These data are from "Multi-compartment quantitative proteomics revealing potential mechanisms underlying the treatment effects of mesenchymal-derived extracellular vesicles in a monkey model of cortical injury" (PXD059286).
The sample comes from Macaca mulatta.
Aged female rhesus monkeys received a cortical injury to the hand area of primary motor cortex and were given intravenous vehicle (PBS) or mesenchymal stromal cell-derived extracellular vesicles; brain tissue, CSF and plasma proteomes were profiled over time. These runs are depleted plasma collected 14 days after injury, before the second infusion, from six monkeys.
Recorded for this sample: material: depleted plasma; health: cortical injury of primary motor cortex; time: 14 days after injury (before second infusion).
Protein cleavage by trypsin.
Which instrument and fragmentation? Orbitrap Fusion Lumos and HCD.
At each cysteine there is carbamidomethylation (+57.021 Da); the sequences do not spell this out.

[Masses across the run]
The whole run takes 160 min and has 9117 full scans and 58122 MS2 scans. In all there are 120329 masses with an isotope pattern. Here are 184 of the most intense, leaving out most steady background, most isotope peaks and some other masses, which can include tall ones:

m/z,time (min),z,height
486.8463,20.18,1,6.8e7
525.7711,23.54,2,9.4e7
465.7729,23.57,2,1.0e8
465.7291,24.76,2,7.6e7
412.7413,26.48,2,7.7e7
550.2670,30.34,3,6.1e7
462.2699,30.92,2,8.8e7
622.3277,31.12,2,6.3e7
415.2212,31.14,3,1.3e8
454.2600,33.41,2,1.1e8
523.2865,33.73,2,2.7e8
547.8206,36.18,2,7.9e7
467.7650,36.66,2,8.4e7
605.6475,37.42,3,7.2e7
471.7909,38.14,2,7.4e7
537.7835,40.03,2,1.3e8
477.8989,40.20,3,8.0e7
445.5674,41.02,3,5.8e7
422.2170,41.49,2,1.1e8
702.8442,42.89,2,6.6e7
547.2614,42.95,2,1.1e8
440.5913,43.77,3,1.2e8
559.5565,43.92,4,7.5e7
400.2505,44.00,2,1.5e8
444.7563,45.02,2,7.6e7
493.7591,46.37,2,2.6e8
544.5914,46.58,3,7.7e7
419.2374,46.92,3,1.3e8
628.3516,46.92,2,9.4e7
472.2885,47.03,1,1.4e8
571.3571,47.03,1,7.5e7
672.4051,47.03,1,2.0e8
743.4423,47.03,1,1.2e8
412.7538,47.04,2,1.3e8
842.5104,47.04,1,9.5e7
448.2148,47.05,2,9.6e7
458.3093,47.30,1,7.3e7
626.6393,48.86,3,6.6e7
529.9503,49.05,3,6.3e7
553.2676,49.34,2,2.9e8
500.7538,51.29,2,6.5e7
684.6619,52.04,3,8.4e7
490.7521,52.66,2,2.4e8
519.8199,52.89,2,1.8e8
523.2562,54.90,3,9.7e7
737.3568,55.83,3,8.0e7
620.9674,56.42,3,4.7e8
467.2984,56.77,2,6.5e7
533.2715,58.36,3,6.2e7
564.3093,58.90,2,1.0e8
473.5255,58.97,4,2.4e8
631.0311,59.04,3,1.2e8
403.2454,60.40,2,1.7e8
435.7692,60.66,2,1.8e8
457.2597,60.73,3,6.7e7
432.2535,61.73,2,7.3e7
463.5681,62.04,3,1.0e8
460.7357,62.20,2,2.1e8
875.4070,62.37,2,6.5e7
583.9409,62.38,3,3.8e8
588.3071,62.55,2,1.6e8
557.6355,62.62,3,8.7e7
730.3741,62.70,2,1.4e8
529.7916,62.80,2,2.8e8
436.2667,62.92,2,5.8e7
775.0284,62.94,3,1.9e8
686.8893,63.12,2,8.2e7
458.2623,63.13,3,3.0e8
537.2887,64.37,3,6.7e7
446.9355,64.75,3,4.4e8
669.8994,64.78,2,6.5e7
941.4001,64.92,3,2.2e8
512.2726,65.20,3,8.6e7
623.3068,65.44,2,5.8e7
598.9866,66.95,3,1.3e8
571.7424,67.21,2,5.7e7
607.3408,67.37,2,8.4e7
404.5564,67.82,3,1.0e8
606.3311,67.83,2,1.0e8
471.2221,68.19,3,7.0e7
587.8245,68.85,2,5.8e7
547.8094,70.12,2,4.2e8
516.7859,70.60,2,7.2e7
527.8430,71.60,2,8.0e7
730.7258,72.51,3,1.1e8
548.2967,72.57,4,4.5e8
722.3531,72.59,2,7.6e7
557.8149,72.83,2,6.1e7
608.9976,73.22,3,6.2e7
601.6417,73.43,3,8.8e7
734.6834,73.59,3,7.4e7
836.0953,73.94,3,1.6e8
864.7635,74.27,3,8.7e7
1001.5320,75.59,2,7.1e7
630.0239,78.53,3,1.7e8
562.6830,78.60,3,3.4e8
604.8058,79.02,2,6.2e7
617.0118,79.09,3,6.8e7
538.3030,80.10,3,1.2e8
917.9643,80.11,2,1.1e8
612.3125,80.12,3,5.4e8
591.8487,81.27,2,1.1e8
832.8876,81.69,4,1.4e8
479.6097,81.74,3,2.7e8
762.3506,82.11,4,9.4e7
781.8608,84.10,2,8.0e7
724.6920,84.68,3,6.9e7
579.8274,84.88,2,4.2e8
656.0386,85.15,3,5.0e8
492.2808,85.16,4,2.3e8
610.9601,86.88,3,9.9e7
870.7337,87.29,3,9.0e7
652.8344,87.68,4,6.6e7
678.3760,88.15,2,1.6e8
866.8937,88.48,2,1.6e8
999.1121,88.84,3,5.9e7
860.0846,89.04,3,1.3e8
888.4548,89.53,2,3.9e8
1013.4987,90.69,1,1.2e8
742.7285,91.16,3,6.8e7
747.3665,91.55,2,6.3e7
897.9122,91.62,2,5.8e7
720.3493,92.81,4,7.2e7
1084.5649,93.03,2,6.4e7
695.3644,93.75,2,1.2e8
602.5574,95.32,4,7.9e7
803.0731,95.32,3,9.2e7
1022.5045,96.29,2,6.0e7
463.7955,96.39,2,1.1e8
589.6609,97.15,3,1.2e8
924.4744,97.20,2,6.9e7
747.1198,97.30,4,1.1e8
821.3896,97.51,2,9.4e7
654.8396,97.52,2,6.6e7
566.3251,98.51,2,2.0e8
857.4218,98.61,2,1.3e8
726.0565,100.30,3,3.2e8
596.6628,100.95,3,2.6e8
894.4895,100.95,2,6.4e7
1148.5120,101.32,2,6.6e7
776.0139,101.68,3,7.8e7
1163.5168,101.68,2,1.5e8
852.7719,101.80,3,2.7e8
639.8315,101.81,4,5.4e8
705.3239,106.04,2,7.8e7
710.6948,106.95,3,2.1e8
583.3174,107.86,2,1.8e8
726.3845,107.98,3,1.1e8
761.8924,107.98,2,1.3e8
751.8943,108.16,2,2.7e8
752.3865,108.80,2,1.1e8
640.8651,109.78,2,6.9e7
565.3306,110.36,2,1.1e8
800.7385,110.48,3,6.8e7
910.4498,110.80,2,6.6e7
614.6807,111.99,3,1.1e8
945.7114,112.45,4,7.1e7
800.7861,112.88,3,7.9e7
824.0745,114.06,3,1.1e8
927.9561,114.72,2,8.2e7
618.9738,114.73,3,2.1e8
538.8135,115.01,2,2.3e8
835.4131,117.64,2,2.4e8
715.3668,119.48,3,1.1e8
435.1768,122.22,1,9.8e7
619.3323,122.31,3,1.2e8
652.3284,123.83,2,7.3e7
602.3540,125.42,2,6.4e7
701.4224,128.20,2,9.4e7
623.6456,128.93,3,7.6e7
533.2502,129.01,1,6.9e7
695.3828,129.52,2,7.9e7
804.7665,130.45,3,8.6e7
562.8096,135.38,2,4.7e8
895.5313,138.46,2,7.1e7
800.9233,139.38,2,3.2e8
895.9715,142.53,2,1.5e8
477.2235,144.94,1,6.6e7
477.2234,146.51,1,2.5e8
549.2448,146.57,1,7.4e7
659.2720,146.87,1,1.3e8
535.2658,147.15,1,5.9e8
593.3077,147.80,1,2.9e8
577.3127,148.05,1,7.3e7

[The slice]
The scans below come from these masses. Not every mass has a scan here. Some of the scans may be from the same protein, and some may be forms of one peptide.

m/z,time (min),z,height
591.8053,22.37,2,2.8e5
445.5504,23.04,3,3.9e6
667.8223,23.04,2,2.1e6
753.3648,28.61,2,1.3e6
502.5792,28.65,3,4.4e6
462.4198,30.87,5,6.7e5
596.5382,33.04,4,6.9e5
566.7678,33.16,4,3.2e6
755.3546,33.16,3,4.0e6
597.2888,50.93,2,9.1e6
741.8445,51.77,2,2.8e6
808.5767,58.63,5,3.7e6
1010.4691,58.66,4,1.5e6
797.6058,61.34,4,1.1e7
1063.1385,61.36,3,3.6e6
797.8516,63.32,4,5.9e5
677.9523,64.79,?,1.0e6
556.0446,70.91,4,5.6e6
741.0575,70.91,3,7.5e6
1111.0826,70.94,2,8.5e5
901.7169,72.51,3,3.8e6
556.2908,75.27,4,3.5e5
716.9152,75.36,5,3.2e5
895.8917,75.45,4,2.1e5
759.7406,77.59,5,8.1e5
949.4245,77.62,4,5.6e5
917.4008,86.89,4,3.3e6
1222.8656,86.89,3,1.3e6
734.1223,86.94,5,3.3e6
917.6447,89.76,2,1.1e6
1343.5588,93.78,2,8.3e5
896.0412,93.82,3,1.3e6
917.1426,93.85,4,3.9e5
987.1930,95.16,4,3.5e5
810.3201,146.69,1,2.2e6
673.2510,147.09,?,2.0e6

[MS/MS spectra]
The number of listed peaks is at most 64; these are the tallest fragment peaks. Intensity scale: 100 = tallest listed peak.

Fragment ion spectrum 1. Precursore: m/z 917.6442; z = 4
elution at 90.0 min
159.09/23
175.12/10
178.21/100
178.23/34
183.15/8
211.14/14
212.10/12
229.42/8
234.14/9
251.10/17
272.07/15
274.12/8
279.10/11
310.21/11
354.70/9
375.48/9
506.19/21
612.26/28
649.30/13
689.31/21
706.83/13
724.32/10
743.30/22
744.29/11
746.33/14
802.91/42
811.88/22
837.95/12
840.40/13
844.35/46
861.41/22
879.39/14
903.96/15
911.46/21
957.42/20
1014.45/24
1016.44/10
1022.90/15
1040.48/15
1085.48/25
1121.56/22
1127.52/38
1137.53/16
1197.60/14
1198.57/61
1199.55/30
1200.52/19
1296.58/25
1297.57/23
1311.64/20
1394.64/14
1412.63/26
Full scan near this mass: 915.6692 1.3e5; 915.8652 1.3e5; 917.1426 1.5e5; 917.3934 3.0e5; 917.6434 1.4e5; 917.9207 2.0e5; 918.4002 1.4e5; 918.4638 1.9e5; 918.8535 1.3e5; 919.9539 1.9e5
Peak identities: y1 +R at 175.12; y4 +NYC at 612.26; y5 +M at 743.30; y6 +T at 844.35; y7 +L at 957.42; y8 +G at 1014.45; y9 +A at 1085.48; y10 +N(deam) at 1200.52; y11 +P at 1297.57; y11++ at 649.30; b24++ at 1412.63; b2-NH3 at 272.07; immonium W at 159.09
Candidate: CQSWSSMTPHWHEKTPENFPN(deam)AGLTMNYCR, medium, 80% or CQSWSSMTPHWHEKTPEN(deam)FPNAGLTMNYCR, very low, 5%
Source protein: Plasminogen (PLG, P12545)

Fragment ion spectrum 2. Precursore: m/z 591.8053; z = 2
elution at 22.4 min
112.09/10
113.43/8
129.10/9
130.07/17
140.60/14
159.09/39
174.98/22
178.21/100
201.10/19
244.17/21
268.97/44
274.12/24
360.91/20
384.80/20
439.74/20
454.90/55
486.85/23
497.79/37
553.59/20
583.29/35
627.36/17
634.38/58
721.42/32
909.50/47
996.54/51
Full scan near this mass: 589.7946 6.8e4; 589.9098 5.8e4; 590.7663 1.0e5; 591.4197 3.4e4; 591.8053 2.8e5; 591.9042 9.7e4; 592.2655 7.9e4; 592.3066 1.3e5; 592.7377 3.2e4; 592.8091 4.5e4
Peak identities: y2 +PK at 244.17; y5 +PHR at 634.38; y6 +S at 721.42; y8 +ST at 909.50; y9 +S at 996.54; b2 +WS at 274.12; y1-H2O at 129.10; precursor-NH3++ at 583.29; immonium R-NH3 at 112.09; immonium W at 159.09
Candidate: WSSTSPHRPK, high, 99%
Source protein: a variant or close relative of Plasminogen (PLG, P12545)

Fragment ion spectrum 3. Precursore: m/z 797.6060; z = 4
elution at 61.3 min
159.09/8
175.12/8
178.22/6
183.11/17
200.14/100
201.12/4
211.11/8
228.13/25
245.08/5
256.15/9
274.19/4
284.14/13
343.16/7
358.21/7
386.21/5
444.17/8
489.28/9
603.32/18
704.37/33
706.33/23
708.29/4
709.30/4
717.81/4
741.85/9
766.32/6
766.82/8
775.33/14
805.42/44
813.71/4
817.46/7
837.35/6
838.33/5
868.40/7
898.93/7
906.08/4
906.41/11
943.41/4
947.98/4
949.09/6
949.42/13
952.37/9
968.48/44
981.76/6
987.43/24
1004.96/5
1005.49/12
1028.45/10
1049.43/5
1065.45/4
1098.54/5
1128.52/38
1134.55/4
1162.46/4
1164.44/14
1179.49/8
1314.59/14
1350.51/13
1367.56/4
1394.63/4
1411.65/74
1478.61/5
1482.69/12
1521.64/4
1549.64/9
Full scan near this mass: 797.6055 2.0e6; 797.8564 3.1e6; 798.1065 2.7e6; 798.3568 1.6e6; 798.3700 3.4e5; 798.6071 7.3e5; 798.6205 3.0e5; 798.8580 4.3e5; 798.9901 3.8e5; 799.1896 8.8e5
Peak identities: y1 +R at 175.12; y2 +V at 274.19; y4 +SQ at 489.28; y5 +N at 603.32; y6 +T at 704.37; y7 +T at 805.42; y8 +Y at 968.48; y9 +C at 1128.52; y10 +W at 1314.59; y11 +P at 1411.65; y11++ at 706.33; y12 +A at 1482.69; y12++ at 741.85; y15++ +GEK at 898.93; y17++ +PD at 1004.96; y20+++ +CRN at 813.71; y22+++ +NY at 906.08; y23+++ +E at 949.09; y24+++ +D at 987.43; b2 +NL at 228.13; b3 +D at 343.16; b8 at 1065.45; b9 +N at 1179.49; y11-NH3 at 1394.63; b2-NH3 at 211.11; b9-NH3 at 1162.46; a2 at 200.14; internal-DE at 245.08; internal-PW-CO at 256.15; internal-PW at 284.14; internal-GEKA at 386.21; internal-PWC at 444.17; immonium W at 159.09; y22+++ iso1 at 906.41; y23+++ iso1 at 949.42
Candidate: NLDENYCRNPDGEKAPWCYTTNSQVR, high, 99%
Source protein: Plasminogen (PLG, P12545)

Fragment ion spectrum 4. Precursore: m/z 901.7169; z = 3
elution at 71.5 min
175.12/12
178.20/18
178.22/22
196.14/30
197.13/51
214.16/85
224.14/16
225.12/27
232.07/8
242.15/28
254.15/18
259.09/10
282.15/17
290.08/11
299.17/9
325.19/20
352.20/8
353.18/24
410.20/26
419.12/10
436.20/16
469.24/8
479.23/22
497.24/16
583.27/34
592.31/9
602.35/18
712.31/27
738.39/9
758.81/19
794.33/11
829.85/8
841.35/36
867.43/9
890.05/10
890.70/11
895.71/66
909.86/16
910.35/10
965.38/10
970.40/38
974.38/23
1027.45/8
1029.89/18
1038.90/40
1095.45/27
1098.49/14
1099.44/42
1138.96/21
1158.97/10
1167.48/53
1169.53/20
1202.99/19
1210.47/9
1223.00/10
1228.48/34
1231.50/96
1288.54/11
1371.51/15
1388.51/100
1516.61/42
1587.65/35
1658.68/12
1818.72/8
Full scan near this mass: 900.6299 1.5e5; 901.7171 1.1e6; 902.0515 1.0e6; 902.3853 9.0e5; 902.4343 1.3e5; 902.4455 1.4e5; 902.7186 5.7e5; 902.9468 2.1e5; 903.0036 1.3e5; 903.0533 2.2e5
Peak identities: y1 +R at 175.12; y3 +TC at 436.20; y4 +F at 583.27; y5 +E at 712.31; y6 +E at 841.35; y7 +E at 970.40; y8 +E at 1099.44; y9 +E at 1228.48; y10 +C at 1388.51; y11 +K at 1516.61; y11++ at 758.81; y12 +A at 1587.65; y12++ at 794.33; y13 +A at 1658.68; y13++ at 829.85; y14 +C at 1818.72; y14++ at 909.86; y15++ +E at 974.38; y16++ +E at 1038.90; y17++ +I at 1095.45; y18++ +S at 1138.96; y19++ +G at 1167.48; y20++ +A at 1202.99; y21++ +G at 1231.50; b2 +QL at 242.15; b3 +G at 299.17; y9-H2O at 1210.47; y15-H2O++ at 965.38; y16-H2O++ at 1029.89; y21-NH3++ at 1223.00; b2-H2O at 224.14; b2-NH3 at 225.12; b3-NH3 at 282.15; b4-H2O at 352.20; b4-NH3 at 353.18; b5-NH3 at 410.20; b6-NH3 at 497.24; b8-H2O at 738.39; b10-H2O at 1027.45; b11-H2O at 1098.49; b12-H2O at 1169.53; a2 at 214.16; precursor-H2O+++ at 895.71; internal-CA at 232.07; internal-EE at 259.09; internal-EC at 290.08; internal-EEC at 419.12
Candidate: QLGAGSIEECAAKCEEEEEFTCR, high, 99%
Source protein: Plasminogen (PLG, P12545)

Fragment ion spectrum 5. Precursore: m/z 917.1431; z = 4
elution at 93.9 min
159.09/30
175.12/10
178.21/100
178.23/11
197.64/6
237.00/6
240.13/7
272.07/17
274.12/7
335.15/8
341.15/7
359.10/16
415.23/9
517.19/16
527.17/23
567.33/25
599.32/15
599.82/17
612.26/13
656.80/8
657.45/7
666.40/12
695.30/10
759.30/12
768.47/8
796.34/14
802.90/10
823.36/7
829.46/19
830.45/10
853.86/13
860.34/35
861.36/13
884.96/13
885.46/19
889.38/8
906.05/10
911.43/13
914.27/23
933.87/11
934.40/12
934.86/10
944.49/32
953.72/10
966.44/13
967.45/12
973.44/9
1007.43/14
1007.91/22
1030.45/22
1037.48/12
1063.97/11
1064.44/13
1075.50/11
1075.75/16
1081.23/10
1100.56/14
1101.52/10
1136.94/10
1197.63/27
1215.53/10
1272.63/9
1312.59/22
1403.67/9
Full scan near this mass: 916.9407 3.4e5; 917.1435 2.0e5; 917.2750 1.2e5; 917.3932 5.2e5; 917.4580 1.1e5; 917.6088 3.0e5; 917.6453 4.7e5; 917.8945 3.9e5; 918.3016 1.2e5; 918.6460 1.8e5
Peak identities: y1 +R at 175.12; y2 +C at 335.15; y4 +NY at 612.26; y5 +M(ox) at 759.30; y6 +T at 860.34; y7 +L at 973.44; y8 +G at 1030.45; y10 +NA at 1215.53; y11 +P at 1312.59; y11++ at 656.80; b2 +CQ(-nh3) at 272.07; b3 +S at 359.10; y9-CH4SO at 1037.48; b4-H2O at 527.17; internal-PEN at 341.15; immonium W at 159.09
Candidate: CQ(-nh3)SWSSMTPHWHEKTPENFPNAGLTM(ox)NYCR, low, 40%
Source protein: Plasminogen (PLG, P12545), if the peptide is right

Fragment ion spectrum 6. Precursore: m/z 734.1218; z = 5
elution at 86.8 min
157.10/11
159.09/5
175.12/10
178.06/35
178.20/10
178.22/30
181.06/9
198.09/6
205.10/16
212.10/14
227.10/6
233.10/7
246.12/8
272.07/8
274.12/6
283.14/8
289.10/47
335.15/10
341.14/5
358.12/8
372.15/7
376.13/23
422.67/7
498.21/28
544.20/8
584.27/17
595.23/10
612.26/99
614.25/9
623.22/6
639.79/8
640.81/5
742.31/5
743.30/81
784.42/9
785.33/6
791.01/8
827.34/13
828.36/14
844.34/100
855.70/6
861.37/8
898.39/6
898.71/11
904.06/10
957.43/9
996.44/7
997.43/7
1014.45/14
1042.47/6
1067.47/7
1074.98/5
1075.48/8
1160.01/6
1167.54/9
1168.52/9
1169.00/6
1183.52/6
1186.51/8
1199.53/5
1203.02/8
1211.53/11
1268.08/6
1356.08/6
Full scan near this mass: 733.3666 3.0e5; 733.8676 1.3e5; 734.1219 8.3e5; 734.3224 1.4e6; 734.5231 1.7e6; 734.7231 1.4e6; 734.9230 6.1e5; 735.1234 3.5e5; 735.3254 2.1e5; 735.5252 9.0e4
Peak identities: y1 +R at 175.12; y2 +C at 335.15; y3 +Y at 498.21; y4 +N at 612.26; y5 +M at 743.30; y5++ at 372.15; y6 +T at 844.34; y6++ at 422.67; y7 +L at 957.43; y8 +G at 1014.45; y10 +NA at 1199.53; b2 +CQ at 289.10; b3 +S at 376.13; b19+++ at 791.01; b21+++ +PN at 861.37; b23+++ +AG at 904.06; y4-NH3 at 595.23; y8-H2O at 996.44; y8-NH3 at 997.43; y9-H2O at 1067.47; y11-H2O++ at 639.79; b2-NH3 at 272.07; b3-H2O at 358.12; b4-H2O at 544.20; internal-MT-CO at 205.10; internal-PN at 212.10; internal-PE at 227.10; internal-MT at 233.10; internal-SW-CO at 246.12; internal-SW at 274.12; internal-PNA at 283.14; internal-PEN at 341.14; immonium W at 159.09
Candidate: CQSWSSMTPHWHEKTPENFPNAGLTMNYCR, fairly high, 90%
Source protein: Plasminogen (PLG, P12545)

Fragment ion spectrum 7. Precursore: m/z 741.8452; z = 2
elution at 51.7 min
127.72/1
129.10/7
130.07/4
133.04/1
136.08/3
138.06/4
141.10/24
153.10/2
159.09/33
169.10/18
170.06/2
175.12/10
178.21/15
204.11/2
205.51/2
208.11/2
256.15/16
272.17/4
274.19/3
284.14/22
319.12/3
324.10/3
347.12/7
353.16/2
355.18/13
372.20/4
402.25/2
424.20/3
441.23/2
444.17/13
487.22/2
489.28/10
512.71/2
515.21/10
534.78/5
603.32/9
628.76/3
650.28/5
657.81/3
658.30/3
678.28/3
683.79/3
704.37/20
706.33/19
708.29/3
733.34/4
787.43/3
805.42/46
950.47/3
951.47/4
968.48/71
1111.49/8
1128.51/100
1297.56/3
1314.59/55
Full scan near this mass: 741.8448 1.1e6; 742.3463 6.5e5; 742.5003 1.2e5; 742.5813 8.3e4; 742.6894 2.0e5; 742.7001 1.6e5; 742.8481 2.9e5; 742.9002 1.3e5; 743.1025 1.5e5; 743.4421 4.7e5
Relative to scan 3, this peptide measures about 1704.72 Da lighter. Shared peaks include scan 3's y4, y5, y6, y7, y8, y9, y10 and y11++.
Peak identities: y1 +R at 175.12; y2 +V at 274.19; y4 +SQ at 489.28; y5 +N at 603.32; y6 +T at 704.37; y7 +T at 805.42; y8 +Y at 968.48; y9 +C at 1128.51; y10 +W at 1314.59; y10++ at 657.81; y11++ +P at 706.33; b2 +AP at 169.10; b3 +W at 355.18; b4 +C at 515.21; y8-H2O at 950.47; y9-NH3 at 1111.49; y10-NH3 at 1297.56; a2 at 141.10; a4 at 487.22; internal-PW-CO at 256.15; internal-PW at 284.14; internal-WC-CO at 319.12; internal-CY at 324.10; internal-WC at 347.12; internal-PWC at 444.17; internal-PWCYT at 708.29; immonium C(cam) at 133.04; immonium Y at 136.08; immonium W at 159.09
Candidate: APWCYTTNSQVR, high, 99%
Source protein: Plasminogen (PLG, P12545)

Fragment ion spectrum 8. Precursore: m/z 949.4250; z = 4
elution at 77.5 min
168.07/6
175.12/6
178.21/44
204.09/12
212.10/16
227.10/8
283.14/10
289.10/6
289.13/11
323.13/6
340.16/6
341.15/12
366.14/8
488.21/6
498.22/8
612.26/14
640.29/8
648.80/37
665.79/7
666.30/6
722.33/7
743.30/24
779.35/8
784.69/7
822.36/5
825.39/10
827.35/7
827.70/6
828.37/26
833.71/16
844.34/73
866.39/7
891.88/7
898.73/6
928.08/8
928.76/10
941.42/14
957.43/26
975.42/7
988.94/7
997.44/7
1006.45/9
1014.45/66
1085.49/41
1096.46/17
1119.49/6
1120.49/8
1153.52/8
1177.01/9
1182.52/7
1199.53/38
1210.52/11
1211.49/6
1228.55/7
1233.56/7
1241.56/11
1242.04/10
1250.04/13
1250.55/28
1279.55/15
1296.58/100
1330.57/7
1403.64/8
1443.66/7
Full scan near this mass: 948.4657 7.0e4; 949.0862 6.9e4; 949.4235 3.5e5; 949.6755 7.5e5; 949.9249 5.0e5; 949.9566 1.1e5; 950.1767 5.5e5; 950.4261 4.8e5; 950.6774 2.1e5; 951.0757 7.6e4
Against scan 6, this peptide measures about 128.10 Da heavier. Recurring here: scan 6's y1, y3, y4, y5, y6, y7, y8 and y10. Moved by the same mass, divided by the ion's charge: scan 6's b19+++ to 833.71 (b20+++ here).
Peak identities: y1 +R at 175.12; y3 +YC at 498.22; y4 +N at 612.26; y5 +M at 743.30; y6 +T at 844.34; y7 +L at 957.43; y8 +G at 1014.45; y9 +A at 1085.49; y10 +N at 1199.53; y11 +P at 1296.58; y11++ at 648.80; y12 +F at 1443.66; y12++ at 722.33; y13++ +N at 779.35; y20+++ at 822.36; b2 +KC at 289.13; b9 at 1096.46; b11 +PH at 1330.57; b11++ at 665.79; b13++ +WH at 827.35; b14++ +E at 891.88; b16++ +KT at 1006.45; b18++ +PE at 1119.49; b19+++ +N at 784.69; b20++ +F at 1250.04; b20+++ at 833.71; y8-NH3 at 997.44; y10-NH3 at 1182.52; y11-NH3 at 1279.55; y11-NH3++ at 640.29; b20-NH3++ at 1241.56; internal-PN at 212.10; internal-PE at 227.10; internal-PNA at 283.14; internal-CQ at 289.10; internal-PEN-H2O at 323.13; internal-PNAG at 340.16; internal-PEN at 341.15; internal-PENF at 488.21; b20++ iso1 at 1250.55
Candidate: KCQSWSSMTPHWHEKTPENFPNAGLTMNYCR, high, 99%
Source protein: Plasminogen (PLG, P12545)

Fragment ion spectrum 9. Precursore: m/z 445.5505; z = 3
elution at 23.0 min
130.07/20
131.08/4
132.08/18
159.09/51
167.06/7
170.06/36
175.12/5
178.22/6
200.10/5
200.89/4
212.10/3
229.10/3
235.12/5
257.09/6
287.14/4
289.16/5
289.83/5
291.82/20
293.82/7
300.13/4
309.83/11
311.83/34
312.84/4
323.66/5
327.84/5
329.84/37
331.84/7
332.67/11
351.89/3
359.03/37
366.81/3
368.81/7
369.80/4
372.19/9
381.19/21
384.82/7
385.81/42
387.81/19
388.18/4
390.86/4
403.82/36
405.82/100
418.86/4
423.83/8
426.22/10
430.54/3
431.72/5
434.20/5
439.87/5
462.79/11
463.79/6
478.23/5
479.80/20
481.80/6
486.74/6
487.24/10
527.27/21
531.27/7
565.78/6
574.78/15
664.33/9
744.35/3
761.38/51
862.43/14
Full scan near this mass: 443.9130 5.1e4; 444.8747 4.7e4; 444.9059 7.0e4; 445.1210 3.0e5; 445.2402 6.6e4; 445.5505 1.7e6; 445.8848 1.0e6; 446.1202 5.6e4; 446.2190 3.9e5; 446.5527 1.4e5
Peak identities: y1 +R at 175.12; y2 +N at 289.16; y3 +H at 426.22; y4 +T at 527.27; y5 +H at 664.33; y5++ at 332.67; y6 +P at 761.38; y6++ at 381.19; y7 +T at 862.43; y7++ at 431.72; y9++ +AQ at 531.27; y10++ +S at 574.78; y5-H2O++ at 323.66; y6-NH3 at 744.35; y6-H2O++ at 372.19; y8-H2O++ at 486.74; y8-NH3++ at 487.24; y10-H2O++ at 565.78; precursor-NH3+++ at 439.87; internal-SAQ at 287.14; internal-SAQT at 388.18; immonium W at 159.09
Candidate: WSAQTPHTHNR, high, 99%
Source protein: Plasminogen (PLG, P12545)

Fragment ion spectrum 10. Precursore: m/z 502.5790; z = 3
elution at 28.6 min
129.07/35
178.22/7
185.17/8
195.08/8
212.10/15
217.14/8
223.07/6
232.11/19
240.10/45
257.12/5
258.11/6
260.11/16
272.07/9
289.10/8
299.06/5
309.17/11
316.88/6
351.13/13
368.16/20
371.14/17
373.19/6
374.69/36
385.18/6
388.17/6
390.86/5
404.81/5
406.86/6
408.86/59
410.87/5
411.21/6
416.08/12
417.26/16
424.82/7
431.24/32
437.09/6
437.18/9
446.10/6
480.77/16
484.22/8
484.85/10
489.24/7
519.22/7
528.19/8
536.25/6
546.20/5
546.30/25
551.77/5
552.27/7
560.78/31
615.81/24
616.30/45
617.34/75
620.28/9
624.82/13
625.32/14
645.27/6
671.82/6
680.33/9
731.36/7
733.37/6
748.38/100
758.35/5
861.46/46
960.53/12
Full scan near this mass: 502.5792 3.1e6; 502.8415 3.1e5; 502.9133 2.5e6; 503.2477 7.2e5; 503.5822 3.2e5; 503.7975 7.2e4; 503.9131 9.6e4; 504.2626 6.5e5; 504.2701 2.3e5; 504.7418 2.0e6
Peak identities: y3 +NRK at 417.26; y4 +E at 546.30; y5 +A at 617.34; y5++ at 309.17; y6 +M at 748.38; y6++ at 374.69; y7 +I at 861.46; y7++ at 431.24; y8 +V at 960.53; y8++ at 480.77; y9++ +C at 560.78; y10++ +Q at 624.82; b2 +EQ at 258.11; b4 +QC at 546.20; b5 +V at 645.27; b6 +I at 758.35; y6-NH3 at 731.36; y9-NH3++ at 552.27; y10-H2O++ at 615.81; y10-NH3++ at 616.30; y11-NH3++ at 680.33; b2-H2O at 240.10; b3-H2O at 368.16; b4-H2O at 528.19; internal-CV-CO at 232.11; internal-QQ at 257.12; internal-CV at 260.11; internal-QC at 289.10; internal-CVI at 373.19; internal-QCV at 388.17; y10++ iso1 at 625.32
Candidate: EQQCVIMAENRK, high, 99%
Source protein: Plasminogen (PLG, P12545)

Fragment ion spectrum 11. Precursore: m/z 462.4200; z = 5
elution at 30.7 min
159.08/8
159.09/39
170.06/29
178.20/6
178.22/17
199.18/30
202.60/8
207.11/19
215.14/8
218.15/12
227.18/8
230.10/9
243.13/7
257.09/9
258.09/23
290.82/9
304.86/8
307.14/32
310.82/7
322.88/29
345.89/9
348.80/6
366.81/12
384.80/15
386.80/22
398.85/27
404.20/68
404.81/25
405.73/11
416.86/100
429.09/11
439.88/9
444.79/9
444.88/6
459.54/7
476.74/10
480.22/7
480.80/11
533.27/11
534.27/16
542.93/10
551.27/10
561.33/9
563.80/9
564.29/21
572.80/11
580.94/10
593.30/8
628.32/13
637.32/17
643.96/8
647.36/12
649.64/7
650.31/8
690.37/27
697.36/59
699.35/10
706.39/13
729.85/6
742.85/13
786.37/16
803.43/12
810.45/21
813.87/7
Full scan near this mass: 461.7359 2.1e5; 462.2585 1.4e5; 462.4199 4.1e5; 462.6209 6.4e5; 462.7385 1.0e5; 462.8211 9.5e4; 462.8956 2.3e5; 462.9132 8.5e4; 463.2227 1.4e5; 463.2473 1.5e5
Peak identities: y2 +CK at 307.14; y3 +P at 404.20; y3++ at 202.60; y4 +F at 551.27; b11-NH3++ at 650.31; b14-NH3++ at 813.87; immonium W at 159.09
Candidate: WSAQTPHTHNRTPENFPCK, low, 60%
Source protein: Plasminogen (PLG, P12545), if the peptide is right

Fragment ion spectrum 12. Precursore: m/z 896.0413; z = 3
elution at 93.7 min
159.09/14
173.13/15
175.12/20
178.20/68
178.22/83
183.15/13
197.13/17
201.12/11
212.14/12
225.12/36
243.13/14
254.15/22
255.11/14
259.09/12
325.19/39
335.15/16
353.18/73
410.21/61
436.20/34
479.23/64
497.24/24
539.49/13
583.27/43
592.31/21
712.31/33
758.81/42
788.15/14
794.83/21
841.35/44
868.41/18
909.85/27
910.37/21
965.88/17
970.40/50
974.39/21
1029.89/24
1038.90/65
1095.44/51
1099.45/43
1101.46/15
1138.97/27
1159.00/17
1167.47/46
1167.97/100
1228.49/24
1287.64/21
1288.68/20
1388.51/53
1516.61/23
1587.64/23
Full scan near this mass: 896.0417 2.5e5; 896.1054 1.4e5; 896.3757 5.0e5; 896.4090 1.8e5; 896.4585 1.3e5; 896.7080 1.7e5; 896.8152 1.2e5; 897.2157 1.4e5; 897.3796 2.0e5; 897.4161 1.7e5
Compared with scan 4, this peptide measures about 17.03 Da lighter. Recurring here: that scan's y11++, y12, y14++, y15++, y16++, y17++, y18++ and y19++. Moved by the same mass: scan 4's b2 to 225.12.
Peak identities: y1 +R at 175.12; y2 +C at 335.15; y3 +T at 436.20; y4 +F at 583.27; y5 +E at 712.31; y6 +E at 841.35; y7 +E at 970.40; y8 +E at 1099.45; y9 +E at 1228.49; y10 +C at 1388.51; y11 +K at 1516.61; y11++ at 758.81; y12 +A at 1587.64; y14++ +CA at 909.85; y15++ +E at 974.39; y16++ +E at 1038.90; y17++ +I at 1095.44; y18++ +S at 1138.97; y19++ +G at 1167.47; b2 +(pyro)-QL at 225.12; b4 +GA at 353.18; b5 +G at 410.21; b6 +S at 497.24; b9 +IEE at 868.41; y15-NH3++ at 965.88; y16-H2O++ at 1029.89; b6-H2O at 479.23; b7-H2O at 592.31; b21-NH3++ at 1167.97; a2 at 197.13; a3 at 254.15; a4 at 325.19; internal-SI-CO at 173.13; internal-SI at 201.12; internal-IE at 243.13; internal-EE at 259.09
Candidate: (pyro)-QLGAGSIEECAAKCEEEEEFTCR, high, 99%
Source protein: Plasminogen (PLG, P12545)

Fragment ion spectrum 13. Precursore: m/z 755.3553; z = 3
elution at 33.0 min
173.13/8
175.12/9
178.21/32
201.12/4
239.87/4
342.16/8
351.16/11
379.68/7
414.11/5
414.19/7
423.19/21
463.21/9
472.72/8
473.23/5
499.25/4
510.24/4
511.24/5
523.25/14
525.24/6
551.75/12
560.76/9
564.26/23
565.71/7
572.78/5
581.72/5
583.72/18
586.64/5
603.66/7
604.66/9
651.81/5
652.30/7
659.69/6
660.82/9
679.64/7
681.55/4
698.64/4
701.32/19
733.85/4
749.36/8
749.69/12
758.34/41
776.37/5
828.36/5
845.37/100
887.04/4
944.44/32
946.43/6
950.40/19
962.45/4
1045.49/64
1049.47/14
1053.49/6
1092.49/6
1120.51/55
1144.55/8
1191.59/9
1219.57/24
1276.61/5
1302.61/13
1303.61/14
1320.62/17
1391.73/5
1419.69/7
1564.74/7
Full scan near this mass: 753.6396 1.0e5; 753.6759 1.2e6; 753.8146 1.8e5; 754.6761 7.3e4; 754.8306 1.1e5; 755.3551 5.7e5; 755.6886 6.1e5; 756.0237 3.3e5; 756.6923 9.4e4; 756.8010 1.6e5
Peak identities: y1 +R at 175.12; y3 +CQ at 463.21; y4 +T at 564.26; y5 +H at 701.32; y5++ at 351.16; y6 +G at 758.34; y6++ at 379.68; y7 +S at 845.37; y7++ at 423.19; y8 +V at 944.44; y8++ at 472.72; y9 +T at 1045.49; y9++ at 523.25; y10 +V at 1144.55; y10++ at 572.78; y19++ at 1053.49; b9 at 950.40; b10 +V at 1049.47; b10++ at 525.24; b11 +A at 1120.51; b11++ at 560.76; b12 +V at 1219.57; b13 +T at 1320.62; b13++ at 660.82; b14 +V at 1419.69; y5-H2O++ at 342.16; y7-H2O++ at 414.19; b11-H2O++ at 551.75; b13-H2O at 1302.61; b13-H2O++ at 651.81; b13-NH3++ at 652.30; precursor-H2O+++ at 749.36; precursor-NH3+++ at 749.69; internal-VT-CO at 173.13; internal-VT at 201.12; b13-H2O iso1 at 1303.61
Candidate: GTGENYRGDVAVTVSGHTCQR, high, 99%
Source protein: a variant or close relative of Plasminogen (PLG, P12545)

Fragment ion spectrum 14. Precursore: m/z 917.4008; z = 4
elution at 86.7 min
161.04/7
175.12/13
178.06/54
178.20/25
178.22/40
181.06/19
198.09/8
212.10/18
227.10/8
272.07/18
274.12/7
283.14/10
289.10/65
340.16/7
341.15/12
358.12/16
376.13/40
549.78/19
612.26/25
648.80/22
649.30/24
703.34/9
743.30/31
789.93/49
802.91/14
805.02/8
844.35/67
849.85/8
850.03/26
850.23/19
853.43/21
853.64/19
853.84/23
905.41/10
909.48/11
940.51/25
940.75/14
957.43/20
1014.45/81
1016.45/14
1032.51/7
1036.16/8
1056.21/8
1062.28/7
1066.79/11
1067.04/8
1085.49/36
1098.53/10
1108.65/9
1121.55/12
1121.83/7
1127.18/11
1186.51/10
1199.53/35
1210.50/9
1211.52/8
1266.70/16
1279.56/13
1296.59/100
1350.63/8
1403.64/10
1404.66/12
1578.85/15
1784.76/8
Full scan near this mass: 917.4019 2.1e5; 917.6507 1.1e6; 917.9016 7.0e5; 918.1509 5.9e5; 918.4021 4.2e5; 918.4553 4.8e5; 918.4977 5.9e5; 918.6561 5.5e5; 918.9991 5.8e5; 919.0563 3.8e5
The same neutral mass as scan 6, in a different charge state and at about the same time. Recurring here: scan 6's b3, y1, y4, y5, y6, y7, y8 and y10.
Peak identities: y1 +R at 175.12; y4 +NYC at 612.26; y5 +M at 743.30; y6 +T at 844.35; y7 +L at 957.43; y8 +G at 1014.45; y9 +A at 1085.49; y10 +N at 1199.53; y11 +P at 1296.59; y11++ at 648.80; b2 +CQ at 289.10; b3 +S at 376.13; y11-NH3 at 1279.56; b2-NH3 at 272.07; b3-H2O at 358.12; internal-PN at 212.10; internal-PE at 227.10; internal-SW at 274.12; internal-PNA at 283.14; internal-PNAG at 340.16; internal-PEN at 341.15; y11++ iso1 at 649.30
Candidate: CQSWSSMTPHWHEKTPENFPNAGLTMNYCR, fairly high, 90%
Source protein: Plasminogen (PLG, P12545)

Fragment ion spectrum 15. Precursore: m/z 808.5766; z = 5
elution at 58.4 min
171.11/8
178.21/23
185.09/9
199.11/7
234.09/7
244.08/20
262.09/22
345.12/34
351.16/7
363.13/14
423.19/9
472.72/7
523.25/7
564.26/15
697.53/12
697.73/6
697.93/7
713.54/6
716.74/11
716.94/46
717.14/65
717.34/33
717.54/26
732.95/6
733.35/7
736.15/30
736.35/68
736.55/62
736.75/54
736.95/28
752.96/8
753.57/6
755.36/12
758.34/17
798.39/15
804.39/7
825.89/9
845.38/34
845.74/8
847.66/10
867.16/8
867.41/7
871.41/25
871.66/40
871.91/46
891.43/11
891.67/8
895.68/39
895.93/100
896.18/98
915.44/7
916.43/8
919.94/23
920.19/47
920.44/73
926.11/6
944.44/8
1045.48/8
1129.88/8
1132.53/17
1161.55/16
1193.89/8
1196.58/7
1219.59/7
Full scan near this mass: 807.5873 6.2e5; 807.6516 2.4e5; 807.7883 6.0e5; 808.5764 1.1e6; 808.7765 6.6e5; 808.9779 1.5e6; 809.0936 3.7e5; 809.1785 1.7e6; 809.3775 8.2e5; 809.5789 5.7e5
Against scan 13, this peptide measures about 1774.80 Da heavier. Shared peaks include scan 13's y5++, y6, y7, y7++, y8, y8++, y9 and y9++.
Peak identities: y4 at 564.26; y5++ +H at 351.16; y6 +G at 758.34; y7 +S at 845.38; y7++ at 423.19; y8 +V at 944.44; y8++ at 472.72; y9 +T at 1045.48; y9++ at 523.25; y20+++ at 736.35; y21++ +G at 1132.53; y21+++ at 755.36; y22++ +K at 1196.58; y32+++ at 1161.55; y33+++ +P at 1193.89; y34^5 +P at 736.15; b2 +CT at 262.09; b3 +T at 363.13; b2-H2O at 244.08; b3-H2O at 345.12; a2 at 234.09
Candidate: CTTPPPSSGPTYQCLKGTGENYRGDVAVTVSGHTCQR, fairly high, 90%
Source protein: a variant or close relative of Plasminogen (PLG, P12545)

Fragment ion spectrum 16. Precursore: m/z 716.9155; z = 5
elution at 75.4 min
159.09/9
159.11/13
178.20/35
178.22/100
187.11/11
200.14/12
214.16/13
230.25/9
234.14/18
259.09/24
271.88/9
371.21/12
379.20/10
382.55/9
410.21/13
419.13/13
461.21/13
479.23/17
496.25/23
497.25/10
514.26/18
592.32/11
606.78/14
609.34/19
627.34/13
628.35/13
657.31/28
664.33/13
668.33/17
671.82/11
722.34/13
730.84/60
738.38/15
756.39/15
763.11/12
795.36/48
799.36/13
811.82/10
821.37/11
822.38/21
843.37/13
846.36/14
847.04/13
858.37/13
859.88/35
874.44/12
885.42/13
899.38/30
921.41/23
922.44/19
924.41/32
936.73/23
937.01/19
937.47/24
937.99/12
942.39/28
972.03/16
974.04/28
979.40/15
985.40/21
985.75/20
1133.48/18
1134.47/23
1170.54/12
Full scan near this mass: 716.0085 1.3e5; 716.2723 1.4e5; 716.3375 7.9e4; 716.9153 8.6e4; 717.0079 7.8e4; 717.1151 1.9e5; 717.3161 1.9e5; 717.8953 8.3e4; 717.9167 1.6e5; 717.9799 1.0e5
Peak identities: y2 +SK at 234.14; y3 +H at 371.21; y9++ at 606.78; y10++ +T at 657.31; y11++ +F at 730.84; y12++ +E at 795.36; y13++ +E at 859.88; y14++ +E at 924.41; y17++ +CEE at 1133.48; y21+++ at 899.38; y22+++ +E at 942.39; y23+++ +E at 985.40; b6 at 514.26; b7 +I at 627.34; b8 +E at 756.39; b9 +E at 885.42; b20++ at 1134.47; y11-NH3++ at 722.34; b5-NH3 at 410.21; b6-H2O at 496.25; b7-H2O at 609.34; b8-H2O at 738.38; b16-H2O++ at 858.37; a2 at 214.16; internal-AK at 200.14; internal-EE at 259.09
Candidate: QLGAGSIEECAAKCEEEEEFTCRSFQYHSK, fairly high, 90%
Source protein: Plasminogen (PLG, P12545)

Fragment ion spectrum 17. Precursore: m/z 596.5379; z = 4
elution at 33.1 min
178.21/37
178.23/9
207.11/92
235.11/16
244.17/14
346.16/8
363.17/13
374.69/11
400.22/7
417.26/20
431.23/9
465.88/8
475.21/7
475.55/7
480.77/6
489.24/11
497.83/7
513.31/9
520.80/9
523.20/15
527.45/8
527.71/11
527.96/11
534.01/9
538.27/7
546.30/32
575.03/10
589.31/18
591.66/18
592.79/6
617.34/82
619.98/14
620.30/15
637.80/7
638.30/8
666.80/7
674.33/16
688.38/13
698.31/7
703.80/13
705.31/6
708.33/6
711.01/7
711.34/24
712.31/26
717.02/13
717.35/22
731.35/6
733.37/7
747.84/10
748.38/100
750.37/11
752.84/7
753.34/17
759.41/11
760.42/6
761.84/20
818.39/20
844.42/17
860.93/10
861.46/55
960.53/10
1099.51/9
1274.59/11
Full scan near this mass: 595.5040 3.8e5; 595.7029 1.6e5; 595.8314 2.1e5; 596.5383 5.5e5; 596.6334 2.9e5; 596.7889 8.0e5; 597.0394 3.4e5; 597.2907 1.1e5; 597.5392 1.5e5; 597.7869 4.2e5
Compared with scan 10, this peptide measures about 877.41 Da heavier. Recurring here: scan 10's y4, y5, y6, y6++, y7, y7++, y8 and y8++.
Peak identities: y3 +NRK at 417.26; y4 +E at 546.30; y5 +A at 617.34; y6 +M at 748.38; y6++ at 374.69; y7 +I at 861.46; y7++ at 431.23; y8 +V at 960.53; y8++ at 480.77; y14++ at 860.93; y15+++ +H at 619.98; y16+++ +Y at 674.33; y17+++ +Q at 717.02; b2 +SF at 235.11; b3 +Q at 363.17; b11++ at 712.31; b11+++ at 475.21; b12++ +V at 761.84; b13++ +I at 818.39; y6-NH3 at 731.35; b11-NH3++ at 703.80; b12-H2O++ at 752.84; b12-NH3++ at 753.34; a2 at 207.11; y17+++ iso1 at 717.35
Candidate: SFQYHSKEQQCVIMAENRK, high, 99%
Source protein: Plasminogen (PLG, P12545)

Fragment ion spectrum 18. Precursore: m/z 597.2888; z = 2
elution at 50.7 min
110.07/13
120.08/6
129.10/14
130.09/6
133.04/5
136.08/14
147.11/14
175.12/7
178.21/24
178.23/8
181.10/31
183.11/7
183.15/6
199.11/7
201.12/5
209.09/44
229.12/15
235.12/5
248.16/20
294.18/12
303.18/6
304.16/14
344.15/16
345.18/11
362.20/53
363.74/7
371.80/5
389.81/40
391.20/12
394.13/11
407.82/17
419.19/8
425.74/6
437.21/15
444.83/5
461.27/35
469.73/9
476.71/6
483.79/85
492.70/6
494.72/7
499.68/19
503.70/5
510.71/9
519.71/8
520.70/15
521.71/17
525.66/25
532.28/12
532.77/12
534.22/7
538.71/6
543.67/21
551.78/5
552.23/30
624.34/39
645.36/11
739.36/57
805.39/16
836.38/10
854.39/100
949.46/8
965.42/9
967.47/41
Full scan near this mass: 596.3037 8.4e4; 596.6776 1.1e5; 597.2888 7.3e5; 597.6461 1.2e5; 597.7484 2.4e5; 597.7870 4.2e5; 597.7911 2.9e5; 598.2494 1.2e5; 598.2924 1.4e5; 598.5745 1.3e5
Peak identities: y1 +K at 147.11; y2 +T at 248.16; y3 +N at 362.20; y4 +V at 461.27; y5 +Y at 624.34; y6 +D at 739.36; y7 +D at 854.39; y8 +L at 967.47; y9++ +P at 532.77; y1-H2O at 129.10; y1-NH3 at 130.09; y3-NH3 at 345.18; y7-H2O at 836.38; y7-NH3++ at 419.19; y8-H2O at 949.46; b2-H2O at 209.09; b4-H2O at 437.21; b5-H2O at 552.23; a2 at 199.11; internal-LD-CO at 201.12; internal-LD at 229.12; internal-LDD at 344.15; internal-DDY at 394.13; immonium Y at 136.08
Candidate: EPLDDYVNTK, high, 99%
Source protein: Plasminogen (PLG, P12545)

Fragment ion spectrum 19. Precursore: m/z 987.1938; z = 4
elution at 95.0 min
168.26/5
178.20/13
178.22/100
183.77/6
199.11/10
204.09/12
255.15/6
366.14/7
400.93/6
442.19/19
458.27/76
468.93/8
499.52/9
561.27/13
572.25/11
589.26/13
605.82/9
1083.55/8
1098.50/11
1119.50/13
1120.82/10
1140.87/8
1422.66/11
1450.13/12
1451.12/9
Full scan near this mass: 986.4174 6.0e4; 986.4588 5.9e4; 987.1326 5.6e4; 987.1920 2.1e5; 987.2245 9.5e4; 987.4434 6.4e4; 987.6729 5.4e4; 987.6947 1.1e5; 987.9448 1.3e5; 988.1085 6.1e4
Peak identities: y4 at 458.27; y12 at 1422.66; y29+++ at 1119.50; b2 +TP at 199.11; b4 +EN at 442.19; b5 +F at 589.26; a5 at 561.27
Candidate: TPENFPNAGLTM(ox)NYCRNPDADKGPWCFTTDPSVR selected as M+1, low, 45% or TPENFPNAGLTMNYCRNPDADKGPW(ox)CFTTDPSVR selected as M+1, very low, 5%
Source protein: Plasminogen (PLG, P12545), if the peptide is right

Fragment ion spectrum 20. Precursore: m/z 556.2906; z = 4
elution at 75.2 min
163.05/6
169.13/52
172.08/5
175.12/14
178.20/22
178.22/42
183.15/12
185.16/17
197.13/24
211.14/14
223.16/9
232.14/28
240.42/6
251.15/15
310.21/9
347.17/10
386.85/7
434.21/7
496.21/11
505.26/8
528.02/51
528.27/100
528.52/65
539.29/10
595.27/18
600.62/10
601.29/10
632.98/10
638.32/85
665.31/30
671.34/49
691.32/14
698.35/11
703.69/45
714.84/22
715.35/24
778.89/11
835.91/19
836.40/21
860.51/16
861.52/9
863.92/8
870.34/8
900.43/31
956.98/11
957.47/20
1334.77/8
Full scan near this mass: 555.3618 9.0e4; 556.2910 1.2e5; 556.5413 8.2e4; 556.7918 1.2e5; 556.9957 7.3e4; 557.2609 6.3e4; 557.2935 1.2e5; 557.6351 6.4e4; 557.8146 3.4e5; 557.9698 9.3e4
Peak identities: y1 +R at 175.12; y2 +G at 232.14; y3 +N(deam) at 347.17; y8++ at 528.27; y10++ +CN at 665.31; y11++ +V at 714.84; y12++ +K at 778.89; y13++ +N at 835.91; y14++ +E at 900.43; y14+++ at 600.62; y15++ +I at 956.98; y15+++ at 638.32; y16+++ +V at 671.34; y17+++ +P at 703.69; y17++++ at 528.02; b2 +LP at 211.14; b3 +V at 310.21; a2 at 183.15; internal-PV-CO at 169.13; internal-PV at 197.13; internal-NRY at 434.21; y11++ iso1 at 715.35; y15++ iso1 at 957.47
Candidate: LPVIENKVCNRYEFLN(deam)GR, high, 98%
Source protein: a variant or close relative of Plasminogen (PLG, P12545)

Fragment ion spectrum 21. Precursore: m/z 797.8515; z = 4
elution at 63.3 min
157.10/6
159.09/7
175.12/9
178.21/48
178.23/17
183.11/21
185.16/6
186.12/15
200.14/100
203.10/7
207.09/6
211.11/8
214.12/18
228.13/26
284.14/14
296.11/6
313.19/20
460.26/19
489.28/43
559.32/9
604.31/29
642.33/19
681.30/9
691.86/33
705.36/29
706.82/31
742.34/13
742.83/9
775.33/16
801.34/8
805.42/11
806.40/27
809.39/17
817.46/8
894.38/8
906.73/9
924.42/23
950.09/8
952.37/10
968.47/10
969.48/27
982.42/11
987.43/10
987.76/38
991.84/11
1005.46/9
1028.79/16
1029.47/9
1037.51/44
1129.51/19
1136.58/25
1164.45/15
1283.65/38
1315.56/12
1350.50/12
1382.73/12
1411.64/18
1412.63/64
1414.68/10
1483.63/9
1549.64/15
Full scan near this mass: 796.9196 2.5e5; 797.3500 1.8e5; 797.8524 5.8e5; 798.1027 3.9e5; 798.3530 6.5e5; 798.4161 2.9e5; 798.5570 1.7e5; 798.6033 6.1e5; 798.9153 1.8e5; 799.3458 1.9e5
Against scan 3, the neutral mass is about 0.98 Da heavier. Recurring here: scan 3's b2, y1 and y4. Moved by the same mass: scan 3's y5 to 604.31, y6 to 705.36, y7 to 806.40, y8 to 969.48, y9 to 1129.51.
Peak identities: y1 +R at 175.12; y4 +SQV at 489.28; y5 +N(deam) at 604.31; y6 +T at 705.36; y7 +T at 806.40; y8 +Y at 969.48; y9 +C at 1129.51; y10 +W at 1315.56; y11 +P at 1412.63; y11++ at 706.82; y12++ +A at 742.34; y17++ at 1005.46; y24+++ at 987.76; b2 +NL at 228.13; b2-NH3 at 211.11; a2 at 200.14; internal-PW at 284.14; immonium W at 159.09
Candidate: NLDENYCRNPDGEKAPWCYTTN(deam)SQVR, fairly high, 90%
Source protein: Plasminogen (PLG, P12545)

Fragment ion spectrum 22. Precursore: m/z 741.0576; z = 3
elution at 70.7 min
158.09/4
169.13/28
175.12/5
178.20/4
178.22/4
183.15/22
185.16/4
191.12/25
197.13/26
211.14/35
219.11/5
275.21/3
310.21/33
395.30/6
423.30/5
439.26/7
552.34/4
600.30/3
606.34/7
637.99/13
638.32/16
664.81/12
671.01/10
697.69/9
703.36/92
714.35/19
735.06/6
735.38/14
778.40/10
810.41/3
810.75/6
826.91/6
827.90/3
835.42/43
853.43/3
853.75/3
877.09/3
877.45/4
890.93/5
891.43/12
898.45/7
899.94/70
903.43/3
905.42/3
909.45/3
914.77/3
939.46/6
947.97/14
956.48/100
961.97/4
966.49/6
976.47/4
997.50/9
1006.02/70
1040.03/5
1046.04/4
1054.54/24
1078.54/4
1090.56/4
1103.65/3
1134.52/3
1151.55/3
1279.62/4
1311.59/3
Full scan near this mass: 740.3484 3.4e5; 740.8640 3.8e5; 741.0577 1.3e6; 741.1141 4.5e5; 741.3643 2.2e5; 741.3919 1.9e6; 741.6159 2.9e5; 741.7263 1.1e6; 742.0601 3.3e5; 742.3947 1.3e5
Relative to scan 20, this peptide measures about 0.98 Da lighter. Shared peaks include that scan's b2, b3 and y1. Moved by the same mass, divided by the ion's charge: scan 20's y10++ to 664.81, y11++ to 714.35, y12++ to 778.40, y13++ to 835.42, y14++ to 899.94.
Peak identities: y1 +R at 175.12; y5 at 606.34; y6 +E at 735.38; y7 +Y at 898.45; y8 +R at 1054.54; y10++ +CN at 664.81; y11++ +V at 714.35; y12++ +K at 778.40; y13++ +N at 835.42; y14++ +E at 899.94; y15++ +I at 956.48; y15+++ at 637.99; y16++ +V at 1006.02; y16+++ at 671.01; y17+++ +P at 703.36; b2 +LP at 211.14; b3 +V at 310.21; b4 +I at 423.30; b5 +E at 552.34; y1-NH3 at 158.09; y9-NH3 at 1151.55; y10-NH3 at 1311.59; y13-NH3++ at 826.91; y14-H2O++ at 890.93; y14-NH3++ at 891.43; y15-NH3++ at 947.97; y16-NH3++ at 997.50; y17-NH3++ at 1046.04; a2 at 183.15; a4 at 395.30; precursor-H2O+++ at 735.06; internal-PV-CO at 169.13; internal-PV at 197.13; internal-PVIE at 439.26; y15+++ iso1 at 638.32
Candidate: LPVIENKVCNRYEFLNGR, high, 99%
Source protein: a variant or close relative of Plasminogen (PLG, P12545)

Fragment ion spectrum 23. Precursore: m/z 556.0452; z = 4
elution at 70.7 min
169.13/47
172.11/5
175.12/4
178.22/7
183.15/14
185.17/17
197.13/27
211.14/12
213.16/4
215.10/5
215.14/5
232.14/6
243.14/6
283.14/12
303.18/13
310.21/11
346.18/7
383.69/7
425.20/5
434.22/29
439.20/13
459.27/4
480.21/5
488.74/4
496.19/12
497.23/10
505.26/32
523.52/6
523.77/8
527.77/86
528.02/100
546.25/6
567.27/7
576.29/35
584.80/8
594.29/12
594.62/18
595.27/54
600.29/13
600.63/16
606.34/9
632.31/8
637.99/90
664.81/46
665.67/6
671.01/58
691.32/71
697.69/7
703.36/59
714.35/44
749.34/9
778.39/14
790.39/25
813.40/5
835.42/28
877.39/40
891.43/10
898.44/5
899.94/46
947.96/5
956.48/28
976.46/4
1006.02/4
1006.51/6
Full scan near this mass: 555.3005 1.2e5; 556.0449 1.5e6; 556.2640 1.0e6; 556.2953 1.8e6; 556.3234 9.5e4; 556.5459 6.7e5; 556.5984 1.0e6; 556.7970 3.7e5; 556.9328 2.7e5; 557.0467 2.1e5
The same neutral mass as scan 22, at another charge and at about the same time. Recurring here: that scan's y12++, y13++, y14++, y15++, y15+++, y16++, y16+++ and y17+++.
Peak identities: y1 +R at 175.12; y2 +G at 232.14; y3 +N at 346.18; y4 +L at 459.27; y5 +F at 606.34; y7 +YE at 898.44; y8++ +R at 527.77; y9++ +N at 584.80; y10++ +C at 664.81; y11++ +V at 714.35; y12++ +K at 778.39; y13++ +N at 835.42; y14++ +E at 899.94; y14+++ at 600.29; y15++ +I at 956.48; y15+++ at 637.99; y16++ +V at 1006.02; y16+++ at 671.01; y17+++ +P at 703.36; b2 +LP at 211.14; b3 +V at 310.21; y14-NH3++ at 891.43; y15-NH3++ at 947.96; a2 at 183.15; internal-PV-CO at 169.13; internal-VI-CO at 185.17; internal-PV at 197.13; internal-VI at 213.16; internal-IE-CO at 215.14; internal-IE at 243.14; y14+++ iso1 at 600.63; y16++ iso1 at 1006.51
Candidate: LPVIENKVCNRYEFLNGR, high, 99%
Source protein: a variant or close relative of Plasminogen (PLG, P12545)
Looks chimeric with: DWHGVPGQVDAAMAGR (3+), giving y3 at 303.18; y4 at 434.22; b4 at 496.19; y5 at 505.26; y6 at 576.29; b5 at 595.27; y7 at 691.32; b7 at 749.34; y8 at 790.39; b8 at 877.39; b9 at 976.46

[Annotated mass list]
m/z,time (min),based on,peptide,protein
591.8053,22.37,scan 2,WSSTSPHRPK,a variant or close relative of PLG
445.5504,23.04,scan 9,WSAQTPHTHNR,PLG
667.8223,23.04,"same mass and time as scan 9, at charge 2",WSAQTPHTHNR,PLG
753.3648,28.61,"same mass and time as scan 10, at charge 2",EQQCVIMAENRK,PLG
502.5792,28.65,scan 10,EQQCVIMAENRK,PLG
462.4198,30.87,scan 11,WSAQTPHTHNRTPENFPCK (uncertain),"PLG, if the peptide is right"
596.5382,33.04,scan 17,SFQYHSKEQQCVIMAENRK,PLG
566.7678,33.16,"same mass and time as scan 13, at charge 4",GTGENYRGDVAVTVSGHTCQR,a variant or close relative of PLG
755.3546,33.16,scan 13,GTGENYRGDVAVTVSGHTCQR,a variant or close relative of PLG
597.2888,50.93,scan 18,EPLDDYVNTK,PLG
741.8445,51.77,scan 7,APWCYTTNSQVR,PLG
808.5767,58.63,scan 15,CTTPPPSSGPTYQCLKGTGENYRGDVAVTVSGHTCQR,a variant or close relative of PLG
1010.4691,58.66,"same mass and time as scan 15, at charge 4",CTTPPPSSGPTYQCLKGTGENYRGDVAVTVSGHTCQR,a variant or close relative of PLG
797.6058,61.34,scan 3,NLDENYCRNPDGEKAPWCYTTNSQVR,PLG
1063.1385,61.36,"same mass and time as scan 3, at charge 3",NLDENYCRNPDGEKAPWCYTTNSQVR,PLG
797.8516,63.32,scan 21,NLDENYCRNPDGEKAPWCYTTN(deam)SQVR,PLG
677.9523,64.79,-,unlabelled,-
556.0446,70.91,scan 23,LPVIENKVCNRYEFLNGR,a variant or close relative of PLG
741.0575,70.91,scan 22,LPVIENKVCNRYEFLNGR,a variant or close relative of PLG
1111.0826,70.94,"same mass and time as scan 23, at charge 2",LPVIENKVCNRYEFLNGR,a variant or close relative of PLG
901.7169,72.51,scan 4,QLGAGSIEECAAKCEEEEEFTCR,PLG
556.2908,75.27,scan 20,LPVIENKVCNRYEFLN(deam)GR,a variant or close relative of PLG
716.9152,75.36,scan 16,QLGAGSIEECAAKCEEEEEFTCRSFQYHSK,PLG
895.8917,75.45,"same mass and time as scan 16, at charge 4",QLGAGSIEECAAKCEEEEEFTCRSFQYHSK,PLG
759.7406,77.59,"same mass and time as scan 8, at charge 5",KCQSWSSMTPHWHEKTPENFPNAGLTMNYCR,PLG
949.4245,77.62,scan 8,KCQSWSSMTPHWHEKTPENFPNAGLTMNYCR,PLG
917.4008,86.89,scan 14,CQSWSSMTPHWHEKTPENFPNAGLTMNYCR,PLG
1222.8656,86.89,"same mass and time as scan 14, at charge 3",CQSWSSMTPHWHEKTPENFPNAGLTMNYCR,PLG
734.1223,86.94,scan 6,CQSWSSMTPHWHEKTPENFPNAGLTMNYCR,PLG
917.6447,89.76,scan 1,CQSWSSMTPHWHEKTPENFPN(deam)AGLTMNYCR (site uncertain),PLG
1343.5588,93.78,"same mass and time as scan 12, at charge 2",(pyro)-QLGAGSIEECAAKCEEEEEFTCR,PLG
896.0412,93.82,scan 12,(pyro)-QLGAGSIEECAAKCEEEEEFTCR,PLG
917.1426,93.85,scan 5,CQ(-nh3)SWSSMTPHWHEKTPENFPNAGLTM(ox)NYCR (only a guess),"PLG, if the peptide is right"
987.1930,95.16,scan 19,TPENFPNAGLTM(ox)NYCRNPDADKGPWCFTTDPSVR selected as M+1 (only a guess),"PLG, if the peptide is right"
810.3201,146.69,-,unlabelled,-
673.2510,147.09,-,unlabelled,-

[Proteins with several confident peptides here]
- Scans 1, 2, 3, 4, 6, 7, 8, 9, 10, 12, 13, 14, 15, 16, 17, 18, 20, 21, 22 and 23: 14 peptides of Plasminogen (PLG, P12545) or of its close relatives. Scans 5, 11 and 19 may belong here too.